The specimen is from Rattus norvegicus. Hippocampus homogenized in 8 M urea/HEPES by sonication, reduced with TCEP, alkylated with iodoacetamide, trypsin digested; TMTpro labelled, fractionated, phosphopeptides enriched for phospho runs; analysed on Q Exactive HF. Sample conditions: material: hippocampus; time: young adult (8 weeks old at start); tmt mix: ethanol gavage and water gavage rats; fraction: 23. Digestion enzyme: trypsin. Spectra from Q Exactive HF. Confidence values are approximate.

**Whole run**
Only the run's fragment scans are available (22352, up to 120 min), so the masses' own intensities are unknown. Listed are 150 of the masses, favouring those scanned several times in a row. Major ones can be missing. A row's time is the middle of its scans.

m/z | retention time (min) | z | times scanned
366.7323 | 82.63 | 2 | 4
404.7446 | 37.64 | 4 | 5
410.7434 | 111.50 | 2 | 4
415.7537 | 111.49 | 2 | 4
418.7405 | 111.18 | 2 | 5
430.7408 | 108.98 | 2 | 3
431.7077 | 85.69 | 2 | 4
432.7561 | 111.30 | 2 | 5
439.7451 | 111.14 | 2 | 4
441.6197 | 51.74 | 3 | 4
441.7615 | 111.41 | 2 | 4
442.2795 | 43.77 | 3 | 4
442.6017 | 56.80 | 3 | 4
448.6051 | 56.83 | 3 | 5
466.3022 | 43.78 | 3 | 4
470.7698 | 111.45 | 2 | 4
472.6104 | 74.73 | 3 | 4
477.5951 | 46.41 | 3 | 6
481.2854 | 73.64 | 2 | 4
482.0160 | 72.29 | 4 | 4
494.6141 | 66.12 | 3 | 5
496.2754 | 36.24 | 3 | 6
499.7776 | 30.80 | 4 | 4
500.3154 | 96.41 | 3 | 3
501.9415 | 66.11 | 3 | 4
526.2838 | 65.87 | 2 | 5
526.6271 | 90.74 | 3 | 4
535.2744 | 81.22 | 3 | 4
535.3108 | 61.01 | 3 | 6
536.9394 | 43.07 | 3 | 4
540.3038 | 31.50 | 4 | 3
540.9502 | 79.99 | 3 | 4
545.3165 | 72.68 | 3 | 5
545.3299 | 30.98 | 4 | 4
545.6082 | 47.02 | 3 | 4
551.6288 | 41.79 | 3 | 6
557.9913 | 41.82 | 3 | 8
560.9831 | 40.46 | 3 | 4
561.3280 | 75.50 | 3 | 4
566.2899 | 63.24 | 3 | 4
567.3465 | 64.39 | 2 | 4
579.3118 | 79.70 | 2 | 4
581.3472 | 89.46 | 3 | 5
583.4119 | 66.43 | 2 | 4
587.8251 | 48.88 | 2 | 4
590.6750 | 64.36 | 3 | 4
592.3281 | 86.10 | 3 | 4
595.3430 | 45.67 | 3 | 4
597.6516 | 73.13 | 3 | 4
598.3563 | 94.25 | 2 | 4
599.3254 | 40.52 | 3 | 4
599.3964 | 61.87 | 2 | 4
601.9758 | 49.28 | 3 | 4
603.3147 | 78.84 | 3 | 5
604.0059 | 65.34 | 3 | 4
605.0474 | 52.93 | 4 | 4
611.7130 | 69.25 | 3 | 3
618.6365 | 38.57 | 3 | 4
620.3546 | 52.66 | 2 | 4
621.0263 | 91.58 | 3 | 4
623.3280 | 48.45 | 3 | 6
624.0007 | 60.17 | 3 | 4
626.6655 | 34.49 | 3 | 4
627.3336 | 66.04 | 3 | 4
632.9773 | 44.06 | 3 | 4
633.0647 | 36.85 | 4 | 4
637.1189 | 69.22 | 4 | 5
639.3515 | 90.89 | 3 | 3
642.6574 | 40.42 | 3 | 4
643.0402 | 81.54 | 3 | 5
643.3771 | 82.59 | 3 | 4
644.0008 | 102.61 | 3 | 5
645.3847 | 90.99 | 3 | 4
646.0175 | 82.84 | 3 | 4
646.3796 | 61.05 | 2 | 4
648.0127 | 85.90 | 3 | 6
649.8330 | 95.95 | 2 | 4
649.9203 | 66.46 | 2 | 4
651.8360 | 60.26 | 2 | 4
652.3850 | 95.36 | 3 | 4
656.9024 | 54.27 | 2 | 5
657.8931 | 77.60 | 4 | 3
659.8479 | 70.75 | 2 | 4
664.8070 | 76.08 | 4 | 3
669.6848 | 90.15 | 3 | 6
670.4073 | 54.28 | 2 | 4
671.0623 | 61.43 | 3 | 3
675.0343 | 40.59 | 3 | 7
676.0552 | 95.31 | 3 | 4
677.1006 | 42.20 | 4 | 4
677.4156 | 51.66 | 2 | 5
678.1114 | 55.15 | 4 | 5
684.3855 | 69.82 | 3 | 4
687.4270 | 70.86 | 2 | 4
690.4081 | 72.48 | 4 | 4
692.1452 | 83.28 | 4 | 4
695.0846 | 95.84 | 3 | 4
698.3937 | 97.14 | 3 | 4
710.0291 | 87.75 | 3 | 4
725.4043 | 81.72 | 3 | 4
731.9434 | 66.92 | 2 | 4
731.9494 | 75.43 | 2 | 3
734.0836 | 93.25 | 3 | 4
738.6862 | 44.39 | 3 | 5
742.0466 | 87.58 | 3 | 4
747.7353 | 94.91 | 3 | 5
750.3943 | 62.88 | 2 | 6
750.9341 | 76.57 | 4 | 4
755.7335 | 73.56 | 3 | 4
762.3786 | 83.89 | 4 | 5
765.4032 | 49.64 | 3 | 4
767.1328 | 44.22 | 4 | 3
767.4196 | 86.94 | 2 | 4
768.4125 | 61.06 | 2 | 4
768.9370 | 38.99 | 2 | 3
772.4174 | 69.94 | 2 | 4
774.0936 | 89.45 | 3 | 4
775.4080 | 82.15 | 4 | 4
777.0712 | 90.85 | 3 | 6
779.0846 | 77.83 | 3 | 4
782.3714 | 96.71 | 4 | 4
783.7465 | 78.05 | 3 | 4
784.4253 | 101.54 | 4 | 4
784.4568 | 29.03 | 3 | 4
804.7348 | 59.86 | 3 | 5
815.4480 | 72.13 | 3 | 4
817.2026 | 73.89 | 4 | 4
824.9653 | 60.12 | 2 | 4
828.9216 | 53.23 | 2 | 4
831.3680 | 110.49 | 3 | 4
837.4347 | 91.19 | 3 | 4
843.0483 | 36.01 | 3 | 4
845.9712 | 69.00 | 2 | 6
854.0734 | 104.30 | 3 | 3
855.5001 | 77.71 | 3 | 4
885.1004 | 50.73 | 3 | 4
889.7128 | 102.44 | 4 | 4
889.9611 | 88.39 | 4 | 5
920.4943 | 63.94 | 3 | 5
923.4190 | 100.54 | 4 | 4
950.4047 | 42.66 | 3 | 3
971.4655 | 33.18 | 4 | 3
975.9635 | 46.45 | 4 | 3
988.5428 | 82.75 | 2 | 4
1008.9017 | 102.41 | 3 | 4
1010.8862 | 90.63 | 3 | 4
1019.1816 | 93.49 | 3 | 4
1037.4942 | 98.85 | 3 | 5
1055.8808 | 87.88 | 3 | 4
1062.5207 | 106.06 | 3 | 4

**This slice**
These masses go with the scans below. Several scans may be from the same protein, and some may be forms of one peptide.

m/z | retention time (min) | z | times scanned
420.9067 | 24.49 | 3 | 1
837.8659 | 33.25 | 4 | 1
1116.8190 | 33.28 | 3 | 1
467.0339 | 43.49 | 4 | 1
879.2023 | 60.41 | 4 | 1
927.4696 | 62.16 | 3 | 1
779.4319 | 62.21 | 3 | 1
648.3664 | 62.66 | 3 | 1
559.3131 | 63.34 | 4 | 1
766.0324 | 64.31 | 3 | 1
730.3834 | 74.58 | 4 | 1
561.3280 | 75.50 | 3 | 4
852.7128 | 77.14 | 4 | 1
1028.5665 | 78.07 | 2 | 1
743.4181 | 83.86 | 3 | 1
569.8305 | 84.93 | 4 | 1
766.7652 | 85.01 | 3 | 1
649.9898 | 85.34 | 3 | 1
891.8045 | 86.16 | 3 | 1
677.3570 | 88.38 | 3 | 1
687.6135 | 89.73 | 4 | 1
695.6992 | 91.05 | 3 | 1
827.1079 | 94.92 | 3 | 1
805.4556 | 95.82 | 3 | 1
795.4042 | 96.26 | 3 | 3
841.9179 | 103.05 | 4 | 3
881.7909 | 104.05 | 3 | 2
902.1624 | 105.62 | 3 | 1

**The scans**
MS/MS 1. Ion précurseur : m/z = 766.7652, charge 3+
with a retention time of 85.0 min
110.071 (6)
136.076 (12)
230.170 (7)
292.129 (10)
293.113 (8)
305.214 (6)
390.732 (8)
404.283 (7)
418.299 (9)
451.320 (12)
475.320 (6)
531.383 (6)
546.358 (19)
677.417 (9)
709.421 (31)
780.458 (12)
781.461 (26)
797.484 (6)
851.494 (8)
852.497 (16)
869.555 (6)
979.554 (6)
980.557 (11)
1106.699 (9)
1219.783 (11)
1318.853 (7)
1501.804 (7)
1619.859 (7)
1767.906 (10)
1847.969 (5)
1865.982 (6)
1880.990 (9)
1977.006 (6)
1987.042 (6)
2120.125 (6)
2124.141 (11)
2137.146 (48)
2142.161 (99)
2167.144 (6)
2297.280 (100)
Matched peaks: y(1) 451.32, y(12) 1767.91, b(1) 418.30, y(13) 1880.99, b(11) 1619.86, y(10) 1501.80, b(4) 797.48, whole tag 305.21, b(2) 531.38, imm(H) 110.07, b(13) 1847.97
Peptide matches:
1. [+304.2071]-LLHEVQELTTEVEK[+304.2071] with a sodium ion in place of a proton (+21.982 Da) (unlocalised) (weak, 40%)
Protein: Dynactin subunit 2 (Dctn2, Q6AYH5), if the peptide is right

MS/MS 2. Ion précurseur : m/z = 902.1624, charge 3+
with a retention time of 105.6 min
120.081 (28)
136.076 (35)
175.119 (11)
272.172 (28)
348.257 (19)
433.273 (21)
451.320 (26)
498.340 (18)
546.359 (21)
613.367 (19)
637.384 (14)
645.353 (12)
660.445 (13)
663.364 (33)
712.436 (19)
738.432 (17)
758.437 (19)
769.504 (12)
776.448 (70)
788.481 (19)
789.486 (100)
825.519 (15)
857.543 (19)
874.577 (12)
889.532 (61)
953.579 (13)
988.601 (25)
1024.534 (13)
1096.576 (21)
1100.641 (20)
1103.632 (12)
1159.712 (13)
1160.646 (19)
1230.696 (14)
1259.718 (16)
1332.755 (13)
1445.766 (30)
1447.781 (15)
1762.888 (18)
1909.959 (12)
Matched peaks: b(5) 776.45, b(6) 889.53, b(4) 663.36, y(12) 1445.77, y(2) 272.17, imm(F) 120.08, b(7) 988.60, b(2) 433.27, y(9) 1100.64, b(9) 1160.65, a(1) 348.26, y(5) 613.37, b(5)-H2O 758.44, y(6) 712.44, y(4) 498.34, b(10) 1259.72, y(7) 825.52, y(8) 953.58, b(4)-H2O 645.35, b(8) 1103.63, y(1) 175.12
Peptide matches:
1. [+304.2071]-AGETILVDGVSEEFQLVDLLPR (very strong, 99%)
Protein: Tenascin-R (Tnr, Q05546)

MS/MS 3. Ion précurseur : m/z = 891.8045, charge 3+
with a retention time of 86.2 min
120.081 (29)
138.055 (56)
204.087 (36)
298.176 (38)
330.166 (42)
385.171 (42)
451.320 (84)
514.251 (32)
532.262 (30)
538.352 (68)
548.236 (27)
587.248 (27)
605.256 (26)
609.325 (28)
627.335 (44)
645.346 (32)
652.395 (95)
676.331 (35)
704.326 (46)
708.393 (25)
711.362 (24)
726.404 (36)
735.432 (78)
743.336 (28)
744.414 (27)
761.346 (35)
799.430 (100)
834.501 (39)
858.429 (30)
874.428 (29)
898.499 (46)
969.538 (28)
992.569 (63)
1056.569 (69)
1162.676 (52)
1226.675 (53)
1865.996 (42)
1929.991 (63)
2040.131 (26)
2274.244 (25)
Matched peaks: y(4) 799.43, y(3) 652.40, y(1) 451.32, y(4)-CH4SO 735.43, y(7) 1056.57, y(2) 538.35, y(16) 1929.99, y(7)-CH4SO 992.57, y(9) 1226.68, y(9)-CH4SO 1162.68, b(6)-H2O 627.34, y(16)-CH4SO 1866.00, int. PGTE 385.17, int. LTD 330.17, y(5)-CH4SO 834.50, b(3)-H2O 298.18, b(7)-H2O 726.40, b(6) 645.35, b(5)-H2O 514.25, b(5) 532.26, y(6) 969.54, int. PGTEY 548.24, b(7) 744.41, int. PGTEYG 605.26
Peptide matches:
1. TTLTDLVPGTEYGVGISAVM[+15.9949]NSK[+304.2071] (very strong, 99%)
Protein: Tenascin-R (Tnr, Q05546)

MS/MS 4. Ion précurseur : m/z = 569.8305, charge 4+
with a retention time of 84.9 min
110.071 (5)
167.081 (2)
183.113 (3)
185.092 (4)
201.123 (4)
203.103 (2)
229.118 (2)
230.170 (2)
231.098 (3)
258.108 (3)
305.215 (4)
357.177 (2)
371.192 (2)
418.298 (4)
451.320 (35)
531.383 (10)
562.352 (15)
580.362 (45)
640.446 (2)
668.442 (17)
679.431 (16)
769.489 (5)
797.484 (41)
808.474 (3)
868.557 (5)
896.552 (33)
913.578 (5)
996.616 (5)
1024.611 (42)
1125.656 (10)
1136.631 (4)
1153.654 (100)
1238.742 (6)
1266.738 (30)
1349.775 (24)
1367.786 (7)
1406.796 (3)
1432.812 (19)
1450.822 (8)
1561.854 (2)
Matched peaks: b(7) 1153.65, y(2) 580.36, b(6) 1024.61, b(4) 797.48, y(1) 451.32, b(5) 896.55, b(8) 1266.74, b(9)-H2O 1349.78, b(3) 668.44, y(3) 679.43, y(2)-H2O 562.35, b(2) 531.38, a(7) 1125.66, b(10)-H2O 1450.82, b(9) 1367.79, a(8) 1238.74, a(6) 996.62, imm(H) 110.07, a(5) 868.56, a(4) 769.49, int. EV-CO 201.12, whole tag 305.22, b(1) 418.30, int. TT-H2O 185.09, b(7)-NH3 1136.63, int. TE 231.10, int. QE 258.11, y(4) 808.47, int. QEL 371.19, a(3) 640.45, int. EV 229.12, int. TT 203.10, int. EVQ 357.18
Peptide matches:
1. [+304.2071]-LLHEVQELTTEVEK[+304.2071] (very strong, 99%)
Protein: Dynactin subunit 2 (Dctn2, Q6AYH5)

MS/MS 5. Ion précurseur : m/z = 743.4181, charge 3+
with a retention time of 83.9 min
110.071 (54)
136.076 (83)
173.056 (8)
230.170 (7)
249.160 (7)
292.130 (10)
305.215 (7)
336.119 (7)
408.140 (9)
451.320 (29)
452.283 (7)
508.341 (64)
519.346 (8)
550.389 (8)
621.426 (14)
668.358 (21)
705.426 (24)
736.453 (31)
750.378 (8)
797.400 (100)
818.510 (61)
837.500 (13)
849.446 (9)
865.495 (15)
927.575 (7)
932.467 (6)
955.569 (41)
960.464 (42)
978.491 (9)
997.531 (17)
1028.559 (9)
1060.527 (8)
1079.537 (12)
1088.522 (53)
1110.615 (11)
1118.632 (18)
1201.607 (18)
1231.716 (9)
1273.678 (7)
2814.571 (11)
Matched peaks: imm(Y) 136.08, b(4) 818.51, imm(H) 110.07, b(5) 955.57, y(4) 736.45, y(1) 451.32, b(3) 705.43, b(6) 1118.63, y(6) 997.53, y(5) 837.50, y(7) 1110.62, b(7) 1231.72, y(2) 550.39, b(2) 519.35, whole tag 305.22, a(5) 927.58, y(8) 1273.68
Peptide matches:
1. [+304.2071]-LTWLHYLC[+57.0215]TGEVK[+304.2071] (very strong, 99%)
Protein: Cullin 2 (Cul2, D4A0H4)

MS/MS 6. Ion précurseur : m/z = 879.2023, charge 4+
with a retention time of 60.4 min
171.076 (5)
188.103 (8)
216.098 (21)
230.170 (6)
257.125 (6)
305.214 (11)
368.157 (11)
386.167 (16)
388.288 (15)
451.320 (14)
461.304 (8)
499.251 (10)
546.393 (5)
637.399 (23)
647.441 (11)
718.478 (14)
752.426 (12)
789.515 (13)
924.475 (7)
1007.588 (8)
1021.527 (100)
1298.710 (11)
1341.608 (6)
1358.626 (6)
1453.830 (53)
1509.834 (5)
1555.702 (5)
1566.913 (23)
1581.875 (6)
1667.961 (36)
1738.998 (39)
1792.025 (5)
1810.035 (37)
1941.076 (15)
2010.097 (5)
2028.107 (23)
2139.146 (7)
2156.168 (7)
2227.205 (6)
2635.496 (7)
Matched peaks: y(6) 1021.53, y(7) 1453.83, y(10) 1739.00, y(11) 1810.04, y(9) 1667.96, y(8) 1566.91, y(2) 637.40, y(13) 2028.11, b(2) 216.10, b(4)-H2O 386.17, y(12) 1941.08, y(1) 451.32, int. ATIK[+304.2071] 718.48, y(3) 752.43, whole tag 305.21, int. TIK[+304.2071] 647.44, b(5)-H2O 499.25, a(2) 188.10, y(5) 924.48, y(14) 2156.17, y(14)-NH3 2139.15, b(13) 1358.63, y(15) 2227.21, int. QQ 257.13, b(13)-NH3 1341.61, y(11)-H2O 1792.03, b(15)-H2O 1555.70, int. IK[+304.2071] 546.39, y(13)-H2O 2010.10
Peptide matches:
1. NTSTINNGTQQQAQSMAATIK[+304.2071]PGDDWK[+304.2071] (very strong, 99%)
Protein: Probable ATP-dependent RNA helicase DDX6 (Ddx6, D3ZD73)

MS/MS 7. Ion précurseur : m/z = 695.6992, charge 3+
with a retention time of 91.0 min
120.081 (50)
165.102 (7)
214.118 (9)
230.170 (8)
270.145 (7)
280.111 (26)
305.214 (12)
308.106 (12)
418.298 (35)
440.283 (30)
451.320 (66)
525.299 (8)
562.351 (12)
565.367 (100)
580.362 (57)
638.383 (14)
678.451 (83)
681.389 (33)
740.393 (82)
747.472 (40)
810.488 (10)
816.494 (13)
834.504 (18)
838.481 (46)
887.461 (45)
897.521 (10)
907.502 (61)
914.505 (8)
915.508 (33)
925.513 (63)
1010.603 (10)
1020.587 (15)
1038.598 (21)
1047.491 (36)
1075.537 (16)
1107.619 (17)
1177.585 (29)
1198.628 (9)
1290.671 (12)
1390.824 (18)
Matched peaks: b(2) 565.37, b(3) 678.45, y(3) 740.39, y(1) 451.32, b(5) 925.51, b(5)-H2O 907.50, y(2) 580.36, imm(F) 120.08, b(4) 838.48, y(4) 887.46, y(5) 1047.49, b(1) 418.30, int. C[+57.0215]F-CO 280.11, b(6) 1038.60, b(6)-H2O 1020.59, y(2)-H2O 562.35, whole tag 305.21, int. C[+57.0215]F 308.11, a(4) 810.49, a(6) 1010.60, a(5) 897.52, b(7) 1198.63
Peptide matches:
1. [+304.2071]-LFLC[+57.0215]SIC[+57.0215]FC[+57.0215]EK[+304.2071] (very strong, 99%)
Protein: E3 ubiquitin-protein ligase RNF14 (Rnf14, A6J3G1)

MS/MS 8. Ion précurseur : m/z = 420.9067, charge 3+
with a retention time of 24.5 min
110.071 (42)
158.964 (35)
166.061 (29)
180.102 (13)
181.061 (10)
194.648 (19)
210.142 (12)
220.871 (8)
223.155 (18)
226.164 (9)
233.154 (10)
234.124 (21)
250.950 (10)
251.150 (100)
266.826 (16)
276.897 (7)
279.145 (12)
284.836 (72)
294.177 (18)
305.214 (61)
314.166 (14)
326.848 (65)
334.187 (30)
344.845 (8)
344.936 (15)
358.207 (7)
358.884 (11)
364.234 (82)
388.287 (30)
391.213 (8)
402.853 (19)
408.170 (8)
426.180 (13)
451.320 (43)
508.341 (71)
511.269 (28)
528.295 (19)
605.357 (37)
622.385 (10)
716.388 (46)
Matched peaks: b(2) 251.15, b(3) 364.23, y(2) 508.34, whole tag 305.21, y(1) 451.32, imm(H) 110.07, y(3)-NH3 605.36, b(4) 511.27, a(2) 223.16, y(3) 622.39, y(1)++ 226.16
Peptide matches:
1. IHLM[+15.9949]QNGK[+304.2071] (very strong, 99%)
Protein: Synaptotagmin-1 (Syt1, P21707) (or a close relative)

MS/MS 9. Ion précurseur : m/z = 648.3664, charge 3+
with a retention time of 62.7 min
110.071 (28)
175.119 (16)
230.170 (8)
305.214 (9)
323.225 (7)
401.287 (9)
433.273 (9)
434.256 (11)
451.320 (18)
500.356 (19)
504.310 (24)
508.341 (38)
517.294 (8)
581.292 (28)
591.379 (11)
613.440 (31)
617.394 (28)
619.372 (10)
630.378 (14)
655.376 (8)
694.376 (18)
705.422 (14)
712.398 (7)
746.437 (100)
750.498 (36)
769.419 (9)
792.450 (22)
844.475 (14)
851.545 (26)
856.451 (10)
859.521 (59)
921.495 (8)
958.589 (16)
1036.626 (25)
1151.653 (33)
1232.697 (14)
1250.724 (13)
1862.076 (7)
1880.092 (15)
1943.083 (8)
Matched peaks: b(4) 746.44, b(5) 859.52, y(2) 508.34, b(3) 617.39, b(2) 504.31, y(6)-CH4SO 792.45, y(1) 451.32, b(6) 958.59, y(5)-CH4SO 705.42, y(3)-CH4SO 591.38, y(6) 856.45, y(5) 769.42, b(1) 433.27, whole tag 305.21, y(3) 655.38, y(7)-CH4SO 921.50, precursor 1943.08, y(4) 712.40
Peptide matches:
1. [+304.2071]-QAIELVESGGM[+15.9949]GK[+304.2071] (very strong, 99%)
Protein: Sodium/hydrogen exchanger 1 (Slc9a1, P26431)

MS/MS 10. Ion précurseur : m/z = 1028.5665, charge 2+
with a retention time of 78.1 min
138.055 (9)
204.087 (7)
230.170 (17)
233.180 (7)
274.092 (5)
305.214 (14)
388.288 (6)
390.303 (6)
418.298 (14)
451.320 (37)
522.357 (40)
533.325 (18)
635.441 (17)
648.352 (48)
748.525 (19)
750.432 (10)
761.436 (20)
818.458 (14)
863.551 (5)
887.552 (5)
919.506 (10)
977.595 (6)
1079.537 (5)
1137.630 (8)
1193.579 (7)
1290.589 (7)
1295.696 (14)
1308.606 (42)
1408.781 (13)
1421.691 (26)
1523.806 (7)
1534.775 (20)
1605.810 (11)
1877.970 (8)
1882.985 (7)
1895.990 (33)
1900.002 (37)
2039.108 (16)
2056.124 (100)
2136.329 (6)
Matched peaks: precursor 2056.12, b(3) 648.35, b(9) 1308.61, y(2) 522.36, y(1) 451.32, b(10) 1421.69, b(4) 761.44, b(11) 1534.78, y(4) 748.53, b(2) 533.33, y(3) 635.44, y(9) 1295.70, whole tag 305.21, b(5) 818.46, b(1) 418.30, y(10) 1408.78, b(12) 1605.81, b(6) 919.51, y(7) 1137.63, y(11) 1523.81, b(8) 1193.58, b(9)-H2O 1290.59, y(6) 977.60, a(1) 390.30, y(5) 863.55, b(7) 1079.54
Peptide matches:
1. [+304.2071]-LDDLGTC[+57.0215]NDLIAK[+304.2071] (very strong, 99%)
Protein: Oxysterol-binding protein (Osbp2, D3ZHG4)

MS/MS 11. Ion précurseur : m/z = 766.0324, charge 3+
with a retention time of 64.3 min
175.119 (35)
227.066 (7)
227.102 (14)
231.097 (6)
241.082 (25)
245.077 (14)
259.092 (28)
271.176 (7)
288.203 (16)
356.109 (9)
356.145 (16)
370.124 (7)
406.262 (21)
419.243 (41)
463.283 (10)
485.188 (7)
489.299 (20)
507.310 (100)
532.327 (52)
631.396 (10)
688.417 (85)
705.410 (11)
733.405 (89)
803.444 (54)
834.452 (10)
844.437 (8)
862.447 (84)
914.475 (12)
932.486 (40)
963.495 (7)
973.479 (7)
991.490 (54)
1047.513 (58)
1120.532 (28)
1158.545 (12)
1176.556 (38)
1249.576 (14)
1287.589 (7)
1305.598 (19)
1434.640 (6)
Matched peaks: b(2) 507.31, b(4) 733.41, y(6) 688.42, b(5) 862.45, y(9) 1047.51, y(7) 803.44, b(6) 991.49, y(4) 532.33, y(3) 419.24, y(8) 932.49, y(10) 1176.56, y(1) 175.12, b(7) 1120.53, int. EE 259.09, int. EE-H2O 241.08, b(1) 406.26, b(2)-H2O 489.30, y(11) 1305.60, y(2) 288.20, int. PEE 356.15, int. PE 227.10, b(8) 1249.58, int. ED 245.08, y(8)-H2O 914.48, y(10)-H2O 1158.55, a(4) 705.41, a(5) 834.45, y(5) 631.40, b(5)-H2O 844.44, b(6)-H2O 973.48, int. PEEE 485.19, a(6) 963.50, y(11)-H2O 1287.59, int. ED-H2O 227.07, y(2)-NH3 271.18, y(12) 1434.64, int. EE-CO 231.10
Peptide matches:
1. [+304.2071]-TTPEEEEEDEDGVIMIR (very strong, 99%)
Protein: Sodium/hydrogen exchanger 1 (Slc9a1, P26431)

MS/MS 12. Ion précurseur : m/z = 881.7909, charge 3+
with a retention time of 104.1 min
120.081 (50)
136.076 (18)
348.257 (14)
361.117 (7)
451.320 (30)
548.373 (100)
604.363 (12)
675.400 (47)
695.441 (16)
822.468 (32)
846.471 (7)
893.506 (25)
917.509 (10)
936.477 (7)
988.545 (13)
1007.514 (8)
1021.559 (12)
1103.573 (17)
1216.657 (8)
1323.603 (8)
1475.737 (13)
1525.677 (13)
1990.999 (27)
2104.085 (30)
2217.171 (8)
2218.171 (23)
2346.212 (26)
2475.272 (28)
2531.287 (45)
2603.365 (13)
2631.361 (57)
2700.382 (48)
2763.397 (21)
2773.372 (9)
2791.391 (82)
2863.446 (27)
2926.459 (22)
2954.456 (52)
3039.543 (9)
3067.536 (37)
Matched peaks: imm(F) 120.08, b(4) 675.40, b(5) 822.47, b(6) 893.51, y(10) 1103.57, y(9) 988.55, y(14) 1475.74, b(3) 604.36, b(7) 1021.56, y(8) 917.51, y(11) 1216.66, y(7) 846.47
Peptide matches:
1. [+304.2071]-EVAAFAQFGSDLDAATQQ[+0.9840]LLSR (weak, 50%)
2. [+304.2071]-EVAAFAQFGSDLDAATQ[+0.9840]QLLSR (weak, 45%)
Positional isomers that this scan does not fully resolve.
Protein: ATP synthase F(1) complex subunit alpha, mitochondrial (Atp5f1a, P15999)

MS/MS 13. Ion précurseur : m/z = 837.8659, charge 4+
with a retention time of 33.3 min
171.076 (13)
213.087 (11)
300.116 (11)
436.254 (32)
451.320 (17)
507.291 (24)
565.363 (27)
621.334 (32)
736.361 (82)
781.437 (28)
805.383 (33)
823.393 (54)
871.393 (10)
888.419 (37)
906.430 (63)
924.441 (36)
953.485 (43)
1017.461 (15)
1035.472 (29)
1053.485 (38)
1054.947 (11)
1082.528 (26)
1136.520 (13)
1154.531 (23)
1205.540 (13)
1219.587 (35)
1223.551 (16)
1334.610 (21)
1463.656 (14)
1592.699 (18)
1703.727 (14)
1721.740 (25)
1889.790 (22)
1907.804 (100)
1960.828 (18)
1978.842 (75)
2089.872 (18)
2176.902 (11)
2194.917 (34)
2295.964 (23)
Matched peaks: y(14) 1907.80, b(4) 736.36, y(15) 1978.84, b(6)-H2O 906.43, b(5) 823.39, y(6) 953.49, b(7) 1053.49, b(6) 924.44, y(8) 1219.59, y(17) 2194.92, b(5)-H2O 805.38, b(3) 621.33, b(1) 436.25, b(7)-H2O 1035.47, y(4) 781.44, y(2) 565.36, y(7) 1082.53, y(12) 1721.74, b(2) 507.29, b(8) 1154.53, y(18) 2295.96, y(14)-H2O 1889.79, y(9) 1334.61, y(15)-H2O 1960.83, y(16)-H2O 2089.87, y(11) 1592.70, y(1) 451.32, b(9)-H2O 1223.55, y(10) 1463.66, y(12)-H2O 1703.73, b(8)-H2O 1136.52, y(17)-H2O 2176.90
Peptide matches:
1. [+304.2071]-MANDSTETSEAGEEEEDHEGDSENK[+304.2071] (very strong, 99%)
Protein: Vesicle amine transport 1-like (Vat1l, M0R3N4)

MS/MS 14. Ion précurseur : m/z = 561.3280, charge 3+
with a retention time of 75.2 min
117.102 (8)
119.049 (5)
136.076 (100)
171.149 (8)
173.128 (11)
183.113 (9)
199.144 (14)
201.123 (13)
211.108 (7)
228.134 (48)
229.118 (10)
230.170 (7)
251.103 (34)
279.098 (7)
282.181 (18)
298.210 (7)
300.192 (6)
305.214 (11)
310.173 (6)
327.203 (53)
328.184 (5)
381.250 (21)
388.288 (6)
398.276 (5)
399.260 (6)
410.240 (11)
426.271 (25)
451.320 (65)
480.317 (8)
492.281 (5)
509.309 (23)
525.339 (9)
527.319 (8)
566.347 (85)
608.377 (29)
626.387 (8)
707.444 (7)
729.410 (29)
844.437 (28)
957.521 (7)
Matched peaks: imm(Y) 136.08, y(2) 566.35, y(1) 451.32, b(3) 327.20, b(2) 228.13, int. DY-CO 251.10, y(3) 729.41, b(6)-H2O 608.38, y(4) 844.44, b(4) 426.27, int. VVT-H2O 282.18, int. VV 199.14, int. VT 201.12, whole tag 305.21, int. VT-CO 173.13, int. LD 229.12, int. VT-H2O 183.11, b(5) 525.34, int. VV-CO 171.15, b(6) 626.39, y(5) 957.52, int. DY 279.10, b(2)-NH3 211.11, b(7)-H2O 707.44, int. VVV 298.21, int. VVVT 399.26, b(3)-NH3 310.17, int. VVT 300.19, a(4) 398.28, int. VLD 328.18
Peptide matches:
1. VQVVVTVLDYDK[+304.2071] (very strong, 99%)
Protein: Synaptotagmin-1 (Syt1, P21707) (or a close relative)

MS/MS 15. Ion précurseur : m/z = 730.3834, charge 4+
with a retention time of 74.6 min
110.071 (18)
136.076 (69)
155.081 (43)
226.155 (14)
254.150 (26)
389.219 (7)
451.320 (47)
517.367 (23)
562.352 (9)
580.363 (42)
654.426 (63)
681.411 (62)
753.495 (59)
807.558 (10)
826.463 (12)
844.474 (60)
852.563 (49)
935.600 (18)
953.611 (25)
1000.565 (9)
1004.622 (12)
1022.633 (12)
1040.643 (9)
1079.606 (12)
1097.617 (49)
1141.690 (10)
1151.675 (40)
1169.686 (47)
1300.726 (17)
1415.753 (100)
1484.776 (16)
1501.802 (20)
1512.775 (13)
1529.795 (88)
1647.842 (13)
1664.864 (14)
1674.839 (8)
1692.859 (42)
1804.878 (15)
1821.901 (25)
Matched peaks: b(10) 1415.75, b(11) 1529.80, imm(Y) 136.08, b(3) 654.43, y(3) 681.41, y(4) 844.47, b(4) 753.50, b(5) 852.56, y(7) 1097.62, b(8) 1169.69, y(1) 451.32, int. PG 155.08, b(12) 1692.86, y(2) 580.36, b(8)-H2O 1151.68, int. PGV 254.15, b(13) 1821.90, b(6) 953.61, b(2) 517.37, a(11) 1501.80, b(6)-H2O 935.60, imm(H) 110.07, b(9) 1300.73, b(13)-NH3 1804.88, a(12) 1664.86, b(11)-NH3 1512.78, y(7)-H2O 1079.61, b(7)-H2O 1022.63, y(4)-H2O 826.46, a(8) 1141.69, y(2)-H2O 562.35, b(7) 1040.64, y(6) 1000.57, b(12)-H2O 1674.84
Peptide matches:
1. [+304.2071]-VIHVVTSEMDNYEPGVYTEK[+304.2071] (very strong, 99%)
Protein: Catenin alpha-1 (Ctnna1, Q5U302)

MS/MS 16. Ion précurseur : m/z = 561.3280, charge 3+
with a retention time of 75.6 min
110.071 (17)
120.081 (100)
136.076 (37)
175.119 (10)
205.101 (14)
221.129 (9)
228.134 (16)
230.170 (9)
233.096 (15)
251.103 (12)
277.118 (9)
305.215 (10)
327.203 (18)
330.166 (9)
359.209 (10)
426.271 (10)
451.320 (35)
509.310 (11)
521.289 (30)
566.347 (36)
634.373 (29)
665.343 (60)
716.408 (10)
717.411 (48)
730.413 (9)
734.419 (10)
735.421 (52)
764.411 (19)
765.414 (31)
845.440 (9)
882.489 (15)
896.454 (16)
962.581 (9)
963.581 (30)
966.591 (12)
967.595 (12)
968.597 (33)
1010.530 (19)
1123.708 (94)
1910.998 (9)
Same precursor as scan 14 and at about the same time. Shared peaks include that scan's b(2), b(3), b(4), y(1) and y(2).
Matched peaks: imm(Y) 136.08, y(2) 566.35, y(1) 451.32, b(3) 327.20, b(2) 228.13, b(4) 426.27, whole tag 305.22
Peptide matches:
1. VQVVVTVLDYDK[+304.2071] (strong, 85%)
Protein: Synaptotagmin-1 (Syt1, P21707) (or a close relative)

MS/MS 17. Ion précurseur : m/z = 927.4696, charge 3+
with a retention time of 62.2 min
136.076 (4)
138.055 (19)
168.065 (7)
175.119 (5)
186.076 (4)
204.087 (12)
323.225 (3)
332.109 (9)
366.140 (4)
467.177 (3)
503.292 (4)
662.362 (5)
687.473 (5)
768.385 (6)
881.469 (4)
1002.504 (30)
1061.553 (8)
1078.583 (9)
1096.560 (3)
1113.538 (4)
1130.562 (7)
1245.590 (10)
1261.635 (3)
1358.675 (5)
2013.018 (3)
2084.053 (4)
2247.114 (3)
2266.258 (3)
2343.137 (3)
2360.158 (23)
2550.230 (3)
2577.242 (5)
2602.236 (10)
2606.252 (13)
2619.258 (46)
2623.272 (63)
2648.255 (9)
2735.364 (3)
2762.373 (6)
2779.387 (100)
Matched peaks: y(8) 1078.58, y(8)-NH3 1061.55, b(4) 768.39, y(1) 175.12, y(5) 662.36, imm(Y) 136.08, b(5) 881.47, y(18) 2084.05, y(10)-NH3 1261.64, y(19) 2247.11, b(7) 1096.56, y(17) 2013.02
Peptide matches:
1. [+304.2071]-NN[+0.9840]YALNTAATYAEPYRPVQYR (weak, 45%)
2. [+304.2071]-N[+0.9840]NYALNTAATYAEPYRPVQYR (weak, 40%)
Positional isomers that this scan does not fully resolve.
Protein: Plakophilin 4 (Pkp4, F1M2K6)

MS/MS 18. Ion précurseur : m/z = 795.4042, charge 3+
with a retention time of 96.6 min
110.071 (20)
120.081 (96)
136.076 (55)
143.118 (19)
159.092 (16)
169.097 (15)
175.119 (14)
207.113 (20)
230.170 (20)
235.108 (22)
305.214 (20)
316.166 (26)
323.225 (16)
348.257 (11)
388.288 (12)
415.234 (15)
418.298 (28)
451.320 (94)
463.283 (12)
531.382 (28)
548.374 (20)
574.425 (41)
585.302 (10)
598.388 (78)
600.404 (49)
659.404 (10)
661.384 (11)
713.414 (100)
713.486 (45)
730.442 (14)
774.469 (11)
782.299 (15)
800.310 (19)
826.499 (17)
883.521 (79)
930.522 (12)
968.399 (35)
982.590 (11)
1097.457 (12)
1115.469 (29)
Matched peaks: y(3) 713.41, imm(F) 120.08, y(1) 451.32, y(5) 883.52, y(2) 598.39, imm(Y) 136.08, b(9) 968.40, b(10) 1115.47, int. PAF 316.17, b(2) 235.11, a(2) 207.11, whole tag 305.21, b(7) 800.31, y(4) 826.50, int. PA 169.10, b(7)-H2O 782.30, int. PAFV 415.23, b(10)-H2O 1097.46, y(6) 982.59
Peptide matches:
1. YADDSFTPAFVSTVGIDFK[+304.2071] (very strong, 99%)
Protein: Ras-related protein Rab-3A (Rab3a, P63012) (or a close relative)

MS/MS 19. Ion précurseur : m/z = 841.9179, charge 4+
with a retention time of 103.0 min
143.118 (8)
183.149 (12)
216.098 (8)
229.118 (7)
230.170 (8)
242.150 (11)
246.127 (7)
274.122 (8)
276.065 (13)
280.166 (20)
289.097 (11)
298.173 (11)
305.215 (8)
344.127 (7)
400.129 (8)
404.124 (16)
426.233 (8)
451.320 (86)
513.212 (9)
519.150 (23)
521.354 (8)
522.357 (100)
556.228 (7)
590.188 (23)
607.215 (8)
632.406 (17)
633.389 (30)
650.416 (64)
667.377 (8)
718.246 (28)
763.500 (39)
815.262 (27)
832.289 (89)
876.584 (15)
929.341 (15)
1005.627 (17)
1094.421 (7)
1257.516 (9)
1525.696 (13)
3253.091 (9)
Matched peaks: y(2) 522.36, b(7) 832.29, y(1) 451.32, y(3) 650.42, y(4) 763.50, y(3)-NH3 633.39, b(6) 718.25, b(7)-NH3 815.26, b(4) 519.15, b(5) 590.19, y(6) 1005.63, y(3)-H2O 632.41, b(3) 404.12, y(5) 876.58, b(8) 929.34, b(2) 276.07, int. LQ 242.15, int. GAC[+57.0215] 289.10, b(12) 1257.52, whole tag 305.22, int. PLSAG 426.23, int. SAG 216.10, int. C[+57.0215]L 274.12, int. VE 229.12, int. C[+57.0215]L-CO 246.13
Peptide matches:
1. C[+57.0215]DQDAQNPLSAGLQGAC[+57.0215]LMETVELLQAK[+304.2071] (very strong, 99%)
Protein: Dynactin subunit 2 (Dctn2, Q6AYH5)

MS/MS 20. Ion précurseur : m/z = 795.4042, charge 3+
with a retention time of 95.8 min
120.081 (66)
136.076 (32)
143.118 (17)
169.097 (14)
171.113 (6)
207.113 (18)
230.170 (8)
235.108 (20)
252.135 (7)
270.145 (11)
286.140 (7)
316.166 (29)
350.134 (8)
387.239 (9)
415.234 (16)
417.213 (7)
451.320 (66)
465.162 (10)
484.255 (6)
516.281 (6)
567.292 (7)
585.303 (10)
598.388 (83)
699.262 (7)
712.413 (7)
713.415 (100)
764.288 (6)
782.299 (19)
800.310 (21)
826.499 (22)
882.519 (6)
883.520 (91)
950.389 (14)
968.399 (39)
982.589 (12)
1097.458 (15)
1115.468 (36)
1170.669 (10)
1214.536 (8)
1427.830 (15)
The same precursor as scan 18. Shared peaks include scan 18's b(9), b(10), y(1), y(2), y(3), y(4), y(5) and y(6).
Matched peaks: y(3) 713.42, y(5) 883.52, y(2) 598.39, imm(F) 120.08, y(1) 451.32, b(9) 968.40, b(10) 1115.47, imm(Y) 136.08, int. PAF 316.17, y(4) 826.50, b(7) 800.31, b(2) 235.11, b(7)-H2O 782.30, a(2) 207.11, int. GI-CO 143.12, int. PAFV 415.23, b(10)-H2O 1097.46, b(9)-H2O 950.39, int. PA 169.10, y(6) 982.59, int. TPA 270.15, y(8) 1170.67, b(4) 465.16, b(3) 350.13, b(11) 1214.54, int. GID 286.14, int. TPA-H2O 252.14, int. FTPA 417.21, b(6) 699.26, int. GI 171.11
Peptide matches:
1. YADDSFTPAFVSTVGIDFK[+304.2071] (very strong, 99%)
Protein: Ras-related protein Rab-3A (Rab3a, P63012) (or a close relative)

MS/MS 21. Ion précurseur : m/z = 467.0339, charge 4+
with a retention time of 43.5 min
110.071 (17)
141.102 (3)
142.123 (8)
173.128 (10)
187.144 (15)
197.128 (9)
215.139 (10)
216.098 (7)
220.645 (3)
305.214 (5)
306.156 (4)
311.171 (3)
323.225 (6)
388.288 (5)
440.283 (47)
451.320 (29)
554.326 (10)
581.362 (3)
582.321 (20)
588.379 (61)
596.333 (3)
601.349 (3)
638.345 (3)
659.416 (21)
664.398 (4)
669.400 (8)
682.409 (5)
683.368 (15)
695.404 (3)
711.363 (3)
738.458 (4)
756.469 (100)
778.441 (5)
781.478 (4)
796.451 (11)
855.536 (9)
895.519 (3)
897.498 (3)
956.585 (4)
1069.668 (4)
Matched peaks: y(4) 756.47, y(2) 588.38, y(1) 451.32, y(3) 659.42, imm(H) 110.07, int. LT-CO 187.14, b(4) 796.45, int. LT 215.14, int. VP 197.13, y(5) 855.54, int. TN 216.10, whole tag 305.21, b(4)-H2O 778.44, y(6) 956.59, y(7) 1069.67, y(4)-H2O 738.46, int. PAH 306.16
Peptide matches:
1. [+304.2071]-ITNYLTVPAHK[+304.2071] (strong, 95%)
Protein: Sodium/hydrogen exchanger 1 (Slc9a1, P26431)

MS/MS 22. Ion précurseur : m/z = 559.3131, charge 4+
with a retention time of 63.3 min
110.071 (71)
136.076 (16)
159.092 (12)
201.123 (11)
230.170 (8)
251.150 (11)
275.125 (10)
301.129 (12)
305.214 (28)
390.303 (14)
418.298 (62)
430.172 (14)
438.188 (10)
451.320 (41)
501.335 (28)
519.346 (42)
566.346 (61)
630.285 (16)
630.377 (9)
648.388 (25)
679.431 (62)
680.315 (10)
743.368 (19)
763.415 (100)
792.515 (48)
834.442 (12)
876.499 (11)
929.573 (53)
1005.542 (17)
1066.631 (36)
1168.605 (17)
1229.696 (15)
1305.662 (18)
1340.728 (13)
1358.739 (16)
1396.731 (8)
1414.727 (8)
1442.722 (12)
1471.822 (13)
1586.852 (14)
Matched peaks: b(4) 763.42, imm(H) 110.07, b(1) 418.30, y(3) 679.43, y(2) 566.35, y(5) 929.57, y(4) 792.52, b(2) 519.35, y(1) 451.32, y(6) 1066.63, b(2)-H2O 501.34, whole tag 305.21, b(3) 648.39, b(8) 1305.66, b(6) 1005.54, b(7) 1168.61, y(8) 1358.74, imm(Y) 136.08, y(7) 1229.70, y(10) 1586.85, a(1) 390.30, int. EYH 430.17, y(8)-H2O 1340.73, y(9) 1471.82, int. YH 301.13, b(9) 1442.72, b(5) 876.50, int. HL 251.15, int. YHH 438.19, int. HH 275.13, b(3)-H2O 630.38, a(9) 1414.73
Peptide matches:
1. [+304.2071]-LTEDLEYHHLLDK[+304.2071] (very strong, 99%)
Protein: Oxysterol-binding protein (Osbp2, D3ZHG4)

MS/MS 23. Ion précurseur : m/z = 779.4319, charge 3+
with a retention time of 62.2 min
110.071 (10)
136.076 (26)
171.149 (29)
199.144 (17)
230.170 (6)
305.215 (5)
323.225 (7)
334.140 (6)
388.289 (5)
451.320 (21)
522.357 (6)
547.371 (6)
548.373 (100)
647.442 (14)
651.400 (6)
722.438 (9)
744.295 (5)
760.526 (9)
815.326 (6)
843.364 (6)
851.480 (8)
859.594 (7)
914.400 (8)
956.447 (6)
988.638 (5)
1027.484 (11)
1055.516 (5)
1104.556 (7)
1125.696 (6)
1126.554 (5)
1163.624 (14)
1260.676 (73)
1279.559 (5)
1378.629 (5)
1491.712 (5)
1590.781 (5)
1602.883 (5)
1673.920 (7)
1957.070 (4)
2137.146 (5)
Matched peaks: y(2) 548.37, a(2) 171.15, imm(Y) 136.08, y(1) 451.32, b(2) 199.14, y(3) 647.44, imm(H) 110.07, y(4) 760.53, y(12) 1673.92, y(5) 859.59, y(7) 1125.70, y(11) 1602.88, whole tag 305.22, y(6) 988.64, y(15)-H2O 1957.07
Peptide matches:
1. VVYSTLAGEQYHEVLVPK[+304.2071] (very strong, 99%)
Protein: Tenascin-R (Tnr, Q05546)

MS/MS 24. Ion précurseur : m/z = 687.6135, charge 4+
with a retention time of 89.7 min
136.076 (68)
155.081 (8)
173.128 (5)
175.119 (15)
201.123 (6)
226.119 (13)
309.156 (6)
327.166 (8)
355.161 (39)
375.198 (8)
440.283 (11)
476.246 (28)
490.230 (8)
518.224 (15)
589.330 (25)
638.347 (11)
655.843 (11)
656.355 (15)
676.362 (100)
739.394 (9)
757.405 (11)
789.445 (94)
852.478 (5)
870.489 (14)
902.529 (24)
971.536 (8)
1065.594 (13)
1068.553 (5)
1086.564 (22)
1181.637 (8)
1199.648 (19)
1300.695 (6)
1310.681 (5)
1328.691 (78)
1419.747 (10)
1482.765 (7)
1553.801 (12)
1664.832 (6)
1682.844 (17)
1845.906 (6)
Matched peaks: y(6) 676.36, y(7) 789.45, b(9) 1328.69, imm(Y) 136.08, int. EPGA 355.16, y(4) 476.25, y(5) 589.33, y(8) 902.53, b(7) 1086.56, b(8) 1199.65, b(13) 1682.84, y(1) 175.12, int. PGAEY 518.22, b(3) 656.36, b(5) 870.49, int. PGA 226.12, y(9) 1065.59, b(12) 1553.80, b(3)-H2O 638.35, b(4) 757.41, y(13) 1419.75, b(4)-H2O 739.39, y(3) 375.20, b(8)-H2O 1181.64, int. PG 155.08, b(6) 971.54, b(11) 1482.77, a(9) 1300.70, b(13)-H2O 1664.83, int. IS 201.12, b(14) 1845.91, b(9)-H2O 1310.68, b(7)-H2O 1068.55, int. IS-CO 173.13, b(5)-H2O 852.48
Peptide matches:
1. [+304.2071]-TSYTLTDLEPGAEYIISITAER (very strong, 99%)
Protein: Tenascin-R (Tnr, Q05546)

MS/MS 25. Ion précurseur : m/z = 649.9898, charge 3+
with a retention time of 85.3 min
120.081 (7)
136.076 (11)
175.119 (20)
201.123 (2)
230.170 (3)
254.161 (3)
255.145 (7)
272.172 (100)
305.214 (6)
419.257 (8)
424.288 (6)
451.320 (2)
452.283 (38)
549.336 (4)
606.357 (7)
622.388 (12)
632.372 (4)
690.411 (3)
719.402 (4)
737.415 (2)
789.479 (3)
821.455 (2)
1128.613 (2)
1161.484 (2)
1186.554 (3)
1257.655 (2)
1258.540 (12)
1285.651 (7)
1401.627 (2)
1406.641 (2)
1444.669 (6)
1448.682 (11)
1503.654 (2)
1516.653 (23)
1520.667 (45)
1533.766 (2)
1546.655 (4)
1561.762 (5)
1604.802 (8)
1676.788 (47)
Matched peaks: y(2) 272.17, b(12) 1676.79, y(1) 175.12, b(1) 419.26, b(9) 1285.65, y(2)-NH3 255.15, imm(F) 120.08, whole tag 305.21, b(11) 1561.76, y(2)-H2O 254.16, a(11) 1533.77, a(9) 1257.66
Peptide matches:
1. [+304.2071]-NPPGFAFVEFEDPR with a sodium ion in place of a proton (+21.982 Da); the site is not settled (weak, 40%)
Protein: Serine/arginine-rich splicing factor 3 (Srsf3, Q0ZFS8), if the peptide is right

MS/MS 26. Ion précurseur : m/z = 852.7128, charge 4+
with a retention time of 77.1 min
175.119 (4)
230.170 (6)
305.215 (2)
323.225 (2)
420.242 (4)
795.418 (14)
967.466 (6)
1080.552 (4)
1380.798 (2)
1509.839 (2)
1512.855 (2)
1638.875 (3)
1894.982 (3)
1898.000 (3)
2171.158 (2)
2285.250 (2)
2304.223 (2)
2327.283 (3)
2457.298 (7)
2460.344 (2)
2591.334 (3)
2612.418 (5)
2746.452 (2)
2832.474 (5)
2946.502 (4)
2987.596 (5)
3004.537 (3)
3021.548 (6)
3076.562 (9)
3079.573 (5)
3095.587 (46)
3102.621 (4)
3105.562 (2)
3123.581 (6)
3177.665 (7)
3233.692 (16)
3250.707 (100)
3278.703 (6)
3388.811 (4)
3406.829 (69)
Matched peaks: b(20) 3233.69, y(6) 795.42, y(8) 967.47, y(1) 175.12, y(9) 1080.55, b(1) 420.24, b(19)-H2O 3102.62, b(9) 1638.88, whole tag 305.22, y(15) 2460.34, y(10) 1512.86, b(7) 1380.80, b(8) 1509.84
Peptide matches:
1. [+304.2071]-DLQSAEK[+304.2071]EEQEK[+304.2071]LGDIC[+57.0215]FSLR (very strong, 99%)
Protein: Synaptotagmin-1 (Syt1, P21707)

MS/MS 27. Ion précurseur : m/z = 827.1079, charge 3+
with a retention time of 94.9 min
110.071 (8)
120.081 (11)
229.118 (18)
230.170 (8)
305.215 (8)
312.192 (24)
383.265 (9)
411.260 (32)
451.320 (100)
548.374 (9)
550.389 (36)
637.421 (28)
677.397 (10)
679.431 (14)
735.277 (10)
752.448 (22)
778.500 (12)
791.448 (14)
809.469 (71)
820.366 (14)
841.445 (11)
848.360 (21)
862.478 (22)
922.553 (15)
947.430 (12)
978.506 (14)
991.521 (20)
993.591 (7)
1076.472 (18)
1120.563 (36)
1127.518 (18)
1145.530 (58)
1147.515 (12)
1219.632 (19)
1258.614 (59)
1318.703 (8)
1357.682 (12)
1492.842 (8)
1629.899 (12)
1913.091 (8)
Matched peaks: y(1) 451.32, y(5) 809.47, b(12) 1258.61, b(11) 1145.53, y(2) 550.39, b(4) 411.26, y(3) 637.42, b(3) 312.19, y(4) 752.45, int. VE 229.12, b(11)-H2O 1127.52, y(6) 922.55, b(13) 1357.68, imm(F) 120.08, b(8) 841.45, a(4) 383.27, whole tag 305.22, y(7) 993.59
Peptide matches:
1. TPLVPGFEC[+57.0215]SGIVEALGDSVK[+304.2071] (very strong, 99%)
Protein: Vesicle amine transport 1-like (Vat1l, M0R3N4)

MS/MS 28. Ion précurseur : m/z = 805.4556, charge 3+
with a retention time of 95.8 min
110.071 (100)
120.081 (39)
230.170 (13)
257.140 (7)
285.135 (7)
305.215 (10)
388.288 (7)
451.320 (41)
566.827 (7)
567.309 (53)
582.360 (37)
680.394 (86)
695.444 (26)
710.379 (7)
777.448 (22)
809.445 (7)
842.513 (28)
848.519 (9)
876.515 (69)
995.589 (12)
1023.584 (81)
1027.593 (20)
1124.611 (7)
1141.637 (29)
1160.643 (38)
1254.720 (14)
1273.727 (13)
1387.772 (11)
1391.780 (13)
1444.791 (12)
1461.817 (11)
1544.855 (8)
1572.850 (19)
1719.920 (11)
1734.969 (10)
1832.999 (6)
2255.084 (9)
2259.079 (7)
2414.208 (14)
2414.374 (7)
Matched peaks: imm(H) 110.07, b(3) 680.39, b(6) 1023.58, b(5) 876.52, b(2) 567.31, y(1) 451.32, imm(F) 120.08, b(7) 1160.64, y(2) 582.36, y(7) 1141.64, y(4) 842.51, y(3) 695.44, b(4) 777.45, y(6) 1027.59, b(11) 1572.85, y(8) 1254.72, y(9) 1391.78, b(8) 1273.73, b(10) 1444.79, a(6) 995.59, b(12) 1719.92, b(9) 1387.77, whole tag 305.22, y(12) 1734.97, a(5) 848.52, a(11) 1544.86, int. FH 285.14, y(7)-NH3 1124.61, int. FH-CO 257.14, b(13) 1833.00
Peptide matches:
1. [+304.2071]-FDIPVFHLNGQFLMK[+304.2071] (very strong, 99%)
Protein: Glutaredoxin-like protein (C18h5orf63, A0ABK0L350)

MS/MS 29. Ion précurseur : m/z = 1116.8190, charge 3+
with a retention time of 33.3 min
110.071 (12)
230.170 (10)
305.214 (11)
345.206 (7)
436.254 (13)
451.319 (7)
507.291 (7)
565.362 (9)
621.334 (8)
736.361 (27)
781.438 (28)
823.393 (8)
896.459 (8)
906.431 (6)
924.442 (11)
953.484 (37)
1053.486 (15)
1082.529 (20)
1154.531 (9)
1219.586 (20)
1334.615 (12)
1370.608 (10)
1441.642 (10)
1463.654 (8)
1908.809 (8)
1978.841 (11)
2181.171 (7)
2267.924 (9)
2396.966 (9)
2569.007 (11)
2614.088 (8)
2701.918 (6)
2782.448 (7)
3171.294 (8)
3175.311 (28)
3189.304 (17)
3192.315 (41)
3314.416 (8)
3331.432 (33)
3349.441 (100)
The same neutral mass as scan 13, at another charge and at about the same time. Recurring here: that scan's y(2), y(4), y(6), y(7), y(8), y(9), y(10) and y(15).
Matched peaks: y(6) 953.48, y(4) 781.44, b(4) 736.36, y(8) 1219.59, y(7) 1082.53, b(7) 1053.49, b(1) 436.25, y(9) 1334.62, imm(H) 110.07, whole tag 305.21, y(15) 1978.84, b(6) 924.44, b(11) 1441.64, b(10) 1370.61, b(8) 1154.53, y(2) 565.36, b(3) 621.33, y(10) 1463.65, y(5) 896.46, b(5) 823.39, b(2) 507.29, y(1) 451.32, b(6)-H2O 906.43
Peptide matches:
1. [+304.2071]-MANDSTETSEAGEEEEDHEGDSENK[+304.2071] (very strong, 99%)
Protein: Vesicle amine transport 1-like (Vat1l, M0R3N4)

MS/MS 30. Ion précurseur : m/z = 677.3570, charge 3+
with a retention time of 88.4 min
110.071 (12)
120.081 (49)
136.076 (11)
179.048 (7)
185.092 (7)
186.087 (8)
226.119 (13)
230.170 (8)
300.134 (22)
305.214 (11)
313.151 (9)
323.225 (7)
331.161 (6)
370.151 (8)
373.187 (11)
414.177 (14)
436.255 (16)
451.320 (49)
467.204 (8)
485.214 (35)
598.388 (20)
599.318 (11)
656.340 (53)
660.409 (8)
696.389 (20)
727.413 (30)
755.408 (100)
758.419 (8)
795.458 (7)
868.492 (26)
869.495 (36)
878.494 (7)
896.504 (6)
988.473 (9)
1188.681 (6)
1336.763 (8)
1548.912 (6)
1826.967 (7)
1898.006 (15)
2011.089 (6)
Matched peaks: y(1) 451.32, imm(F) 120.08, y(2) 598.39, int. PQF 373.19, whole tag 305.21, b(3)-H2O 313.15, y(5) 988.47, y(3) 758.42, b(2)-H2O 185.09, b(3) 331.16
Peptide matches:
1. TTQIPQFLLDDC[+57.0215]FK[+304.2071] (strong, 90%)
Protein: 3'-5' RNA helicase YTHDC2 (Ythdc2, A0A8I5ZKH1)

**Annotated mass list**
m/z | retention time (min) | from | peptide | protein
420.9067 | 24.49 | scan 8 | IHLM[+15.9949]QNGK[+304.2071] | Syt1 (or a close relative)
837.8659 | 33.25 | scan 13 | [+304.2071]-MANDSTETSEAGEEEEDHEGDSENK[+304.2071] | Vat1l
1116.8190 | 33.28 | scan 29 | [+304.2071]-MANDSTETSEAGEEEEDHEGDSENK[+304.2071] | Vat1l
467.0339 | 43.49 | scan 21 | [+304.2071]-ITNYLTVPAHK[+304.2071] | Slc9a1
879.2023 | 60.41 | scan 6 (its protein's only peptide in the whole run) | NTSTINNGTQQQAQSMAATIK[+304.2071]PGDDWK[+304.2071] | Ddx6 (rests on one peptide)
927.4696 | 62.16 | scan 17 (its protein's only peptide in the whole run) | [+304.2071]-NN[+0.9840]YALNTAATYAEPYRPVQYR (site uncertain) | Pkp4 (rests on one peptide)
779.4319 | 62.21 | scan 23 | VVYSTLAGEQYHEVLVPK[+304.2071] | Tnr
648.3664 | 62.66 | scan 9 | [+304.2071]-QAIELVESGGM[+15.9949]GK[+304.2071] | Slc9a1
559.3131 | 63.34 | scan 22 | [+304.2071]-LTEDLEYHHLLDK[+304.2071] | Osbp2
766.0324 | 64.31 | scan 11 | [+304.2071]-TTPEEEEEDEDGVIMIR | Slc9a1
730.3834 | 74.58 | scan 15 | [+304.2071]-VIHVVTSEMDNYEPGVYTEK[+304.2071] | Ctnna1
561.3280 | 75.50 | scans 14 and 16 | VQVVVTVLDYDK[+304.2071] | Syt1 (or a close relative)
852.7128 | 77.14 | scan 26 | [+304.2071]-DLQSAEK[+304.2071]EEQEK[+304.2071]LGDIC[+57.0215]FSLR | Syt1
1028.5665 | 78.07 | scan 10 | [+304.2071]-LDDLGTC[+57.0215]NDLIAK[+304.2071] | Osbp2
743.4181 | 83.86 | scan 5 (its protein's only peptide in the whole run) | [+304.2071]-LTWLHYLC[+57.0215]TGEVK[+304.2071] | Cul2 (rests on one peptide)
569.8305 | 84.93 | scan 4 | [+304.2071]-LLHEVQELTTEVEK[+304.2071] | Dctn2
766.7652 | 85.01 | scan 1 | [+304.2071]-LLHEVQELTTEVEK[+304.2071] plus a sodium ion in place of a proton (+21.982 Da), site not determined (only a guess) | Dctn2, if the peptide is right
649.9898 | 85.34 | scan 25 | [+304.2071]-NPPGFAFVEFEDPR plus a sodium ion in place of a proton (+21.982 Da), site not determined (only a guess) | Srsf3, if the peptide is right
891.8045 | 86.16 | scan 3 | TTLTDLVPGTEYGVGISAVM[+15.9949]NSK[+304.2071] | Tnr
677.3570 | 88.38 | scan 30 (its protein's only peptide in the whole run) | TTQIPQFLLDDC[+57.0215]FK[+304.2071] | Ythdc2 (rests on one peptide)
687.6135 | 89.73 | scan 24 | [+304.2071]-TSYTLTDLEPGAEYIISITAER | Tnr
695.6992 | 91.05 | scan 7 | [+304.2071]-LFLC[+57.0215]SIC[+57.0215]FC[+57.0215]EK[+304.2071] | Rnf14
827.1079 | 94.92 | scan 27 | TPLVPGFEC[+57.0215]SGIVEALGDSVK[+304.2071] | Vat1l
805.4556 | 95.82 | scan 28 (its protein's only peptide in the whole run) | [+304.2071]-FDIPVFHLNGQFLMK[+304.2071] | C18h5orf63 (rests on one peptide)
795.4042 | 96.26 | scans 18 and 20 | YADDSFTPAFVSTVGIDFK[+304.2071] | Rab3a (or a close relative)
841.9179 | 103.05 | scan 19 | C[+57.0215]DQDAQNPLSAGLQGAC[+57.0215]LMETVELLQAK[+304.2071] | Dctn2
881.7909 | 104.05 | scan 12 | [+304.2071]-EVAAFAQFGSDLDAATQQ[+0.9840]LLSR (site uncertain) | Atp5f1a
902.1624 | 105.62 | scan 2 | [+304.2071]-AGETILVDGVSEEFQLVDLLPR | Tnr

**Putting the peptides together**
- Scans 2, 3, 23 and 24: 4 peptides of Tenascin-R (Tnr, Q05546). These scans cover residues 625-642, 650-672, 736-757 and 991-1012 of its 1356 residues.
- Scans 4 and 19: 2 peptides of Dynactin subunit 2 (Dctn2, Q6AYH5). These scans cover residues 106-119 and 241-268 of its 402 residues. Scan 1 may belong here too.
- Scans 8, 14, 16 and 26: 3 peptides of Synaptotagmin-1 (Syt1, P21707). These scans cover residues 261-281, 314-321 and 355-366 of its 421 residues. 2 of the peptides could also come from a close relative.
- Scans 9, 11 and 21: 3 peptides of Sodium/hydrogen exchanger 1 (Slc9a1, P26431). These scans cover residues 588-600, 684-694 and 754-770 of its 820 residues.
- Scans 10 and 22: 2 peptides of Oxysterol-binding protein (Osbp2, D3ZHG4). These scans cover residues 299-311 and 590-602 of its 947 residues.
- Scans 13, 27 and 29: 2 peptides of Vesicle amine transport 1-like (Vat1l, M0R3N4). These scans cover residues 96-116 and 386-410 of its 417 residues.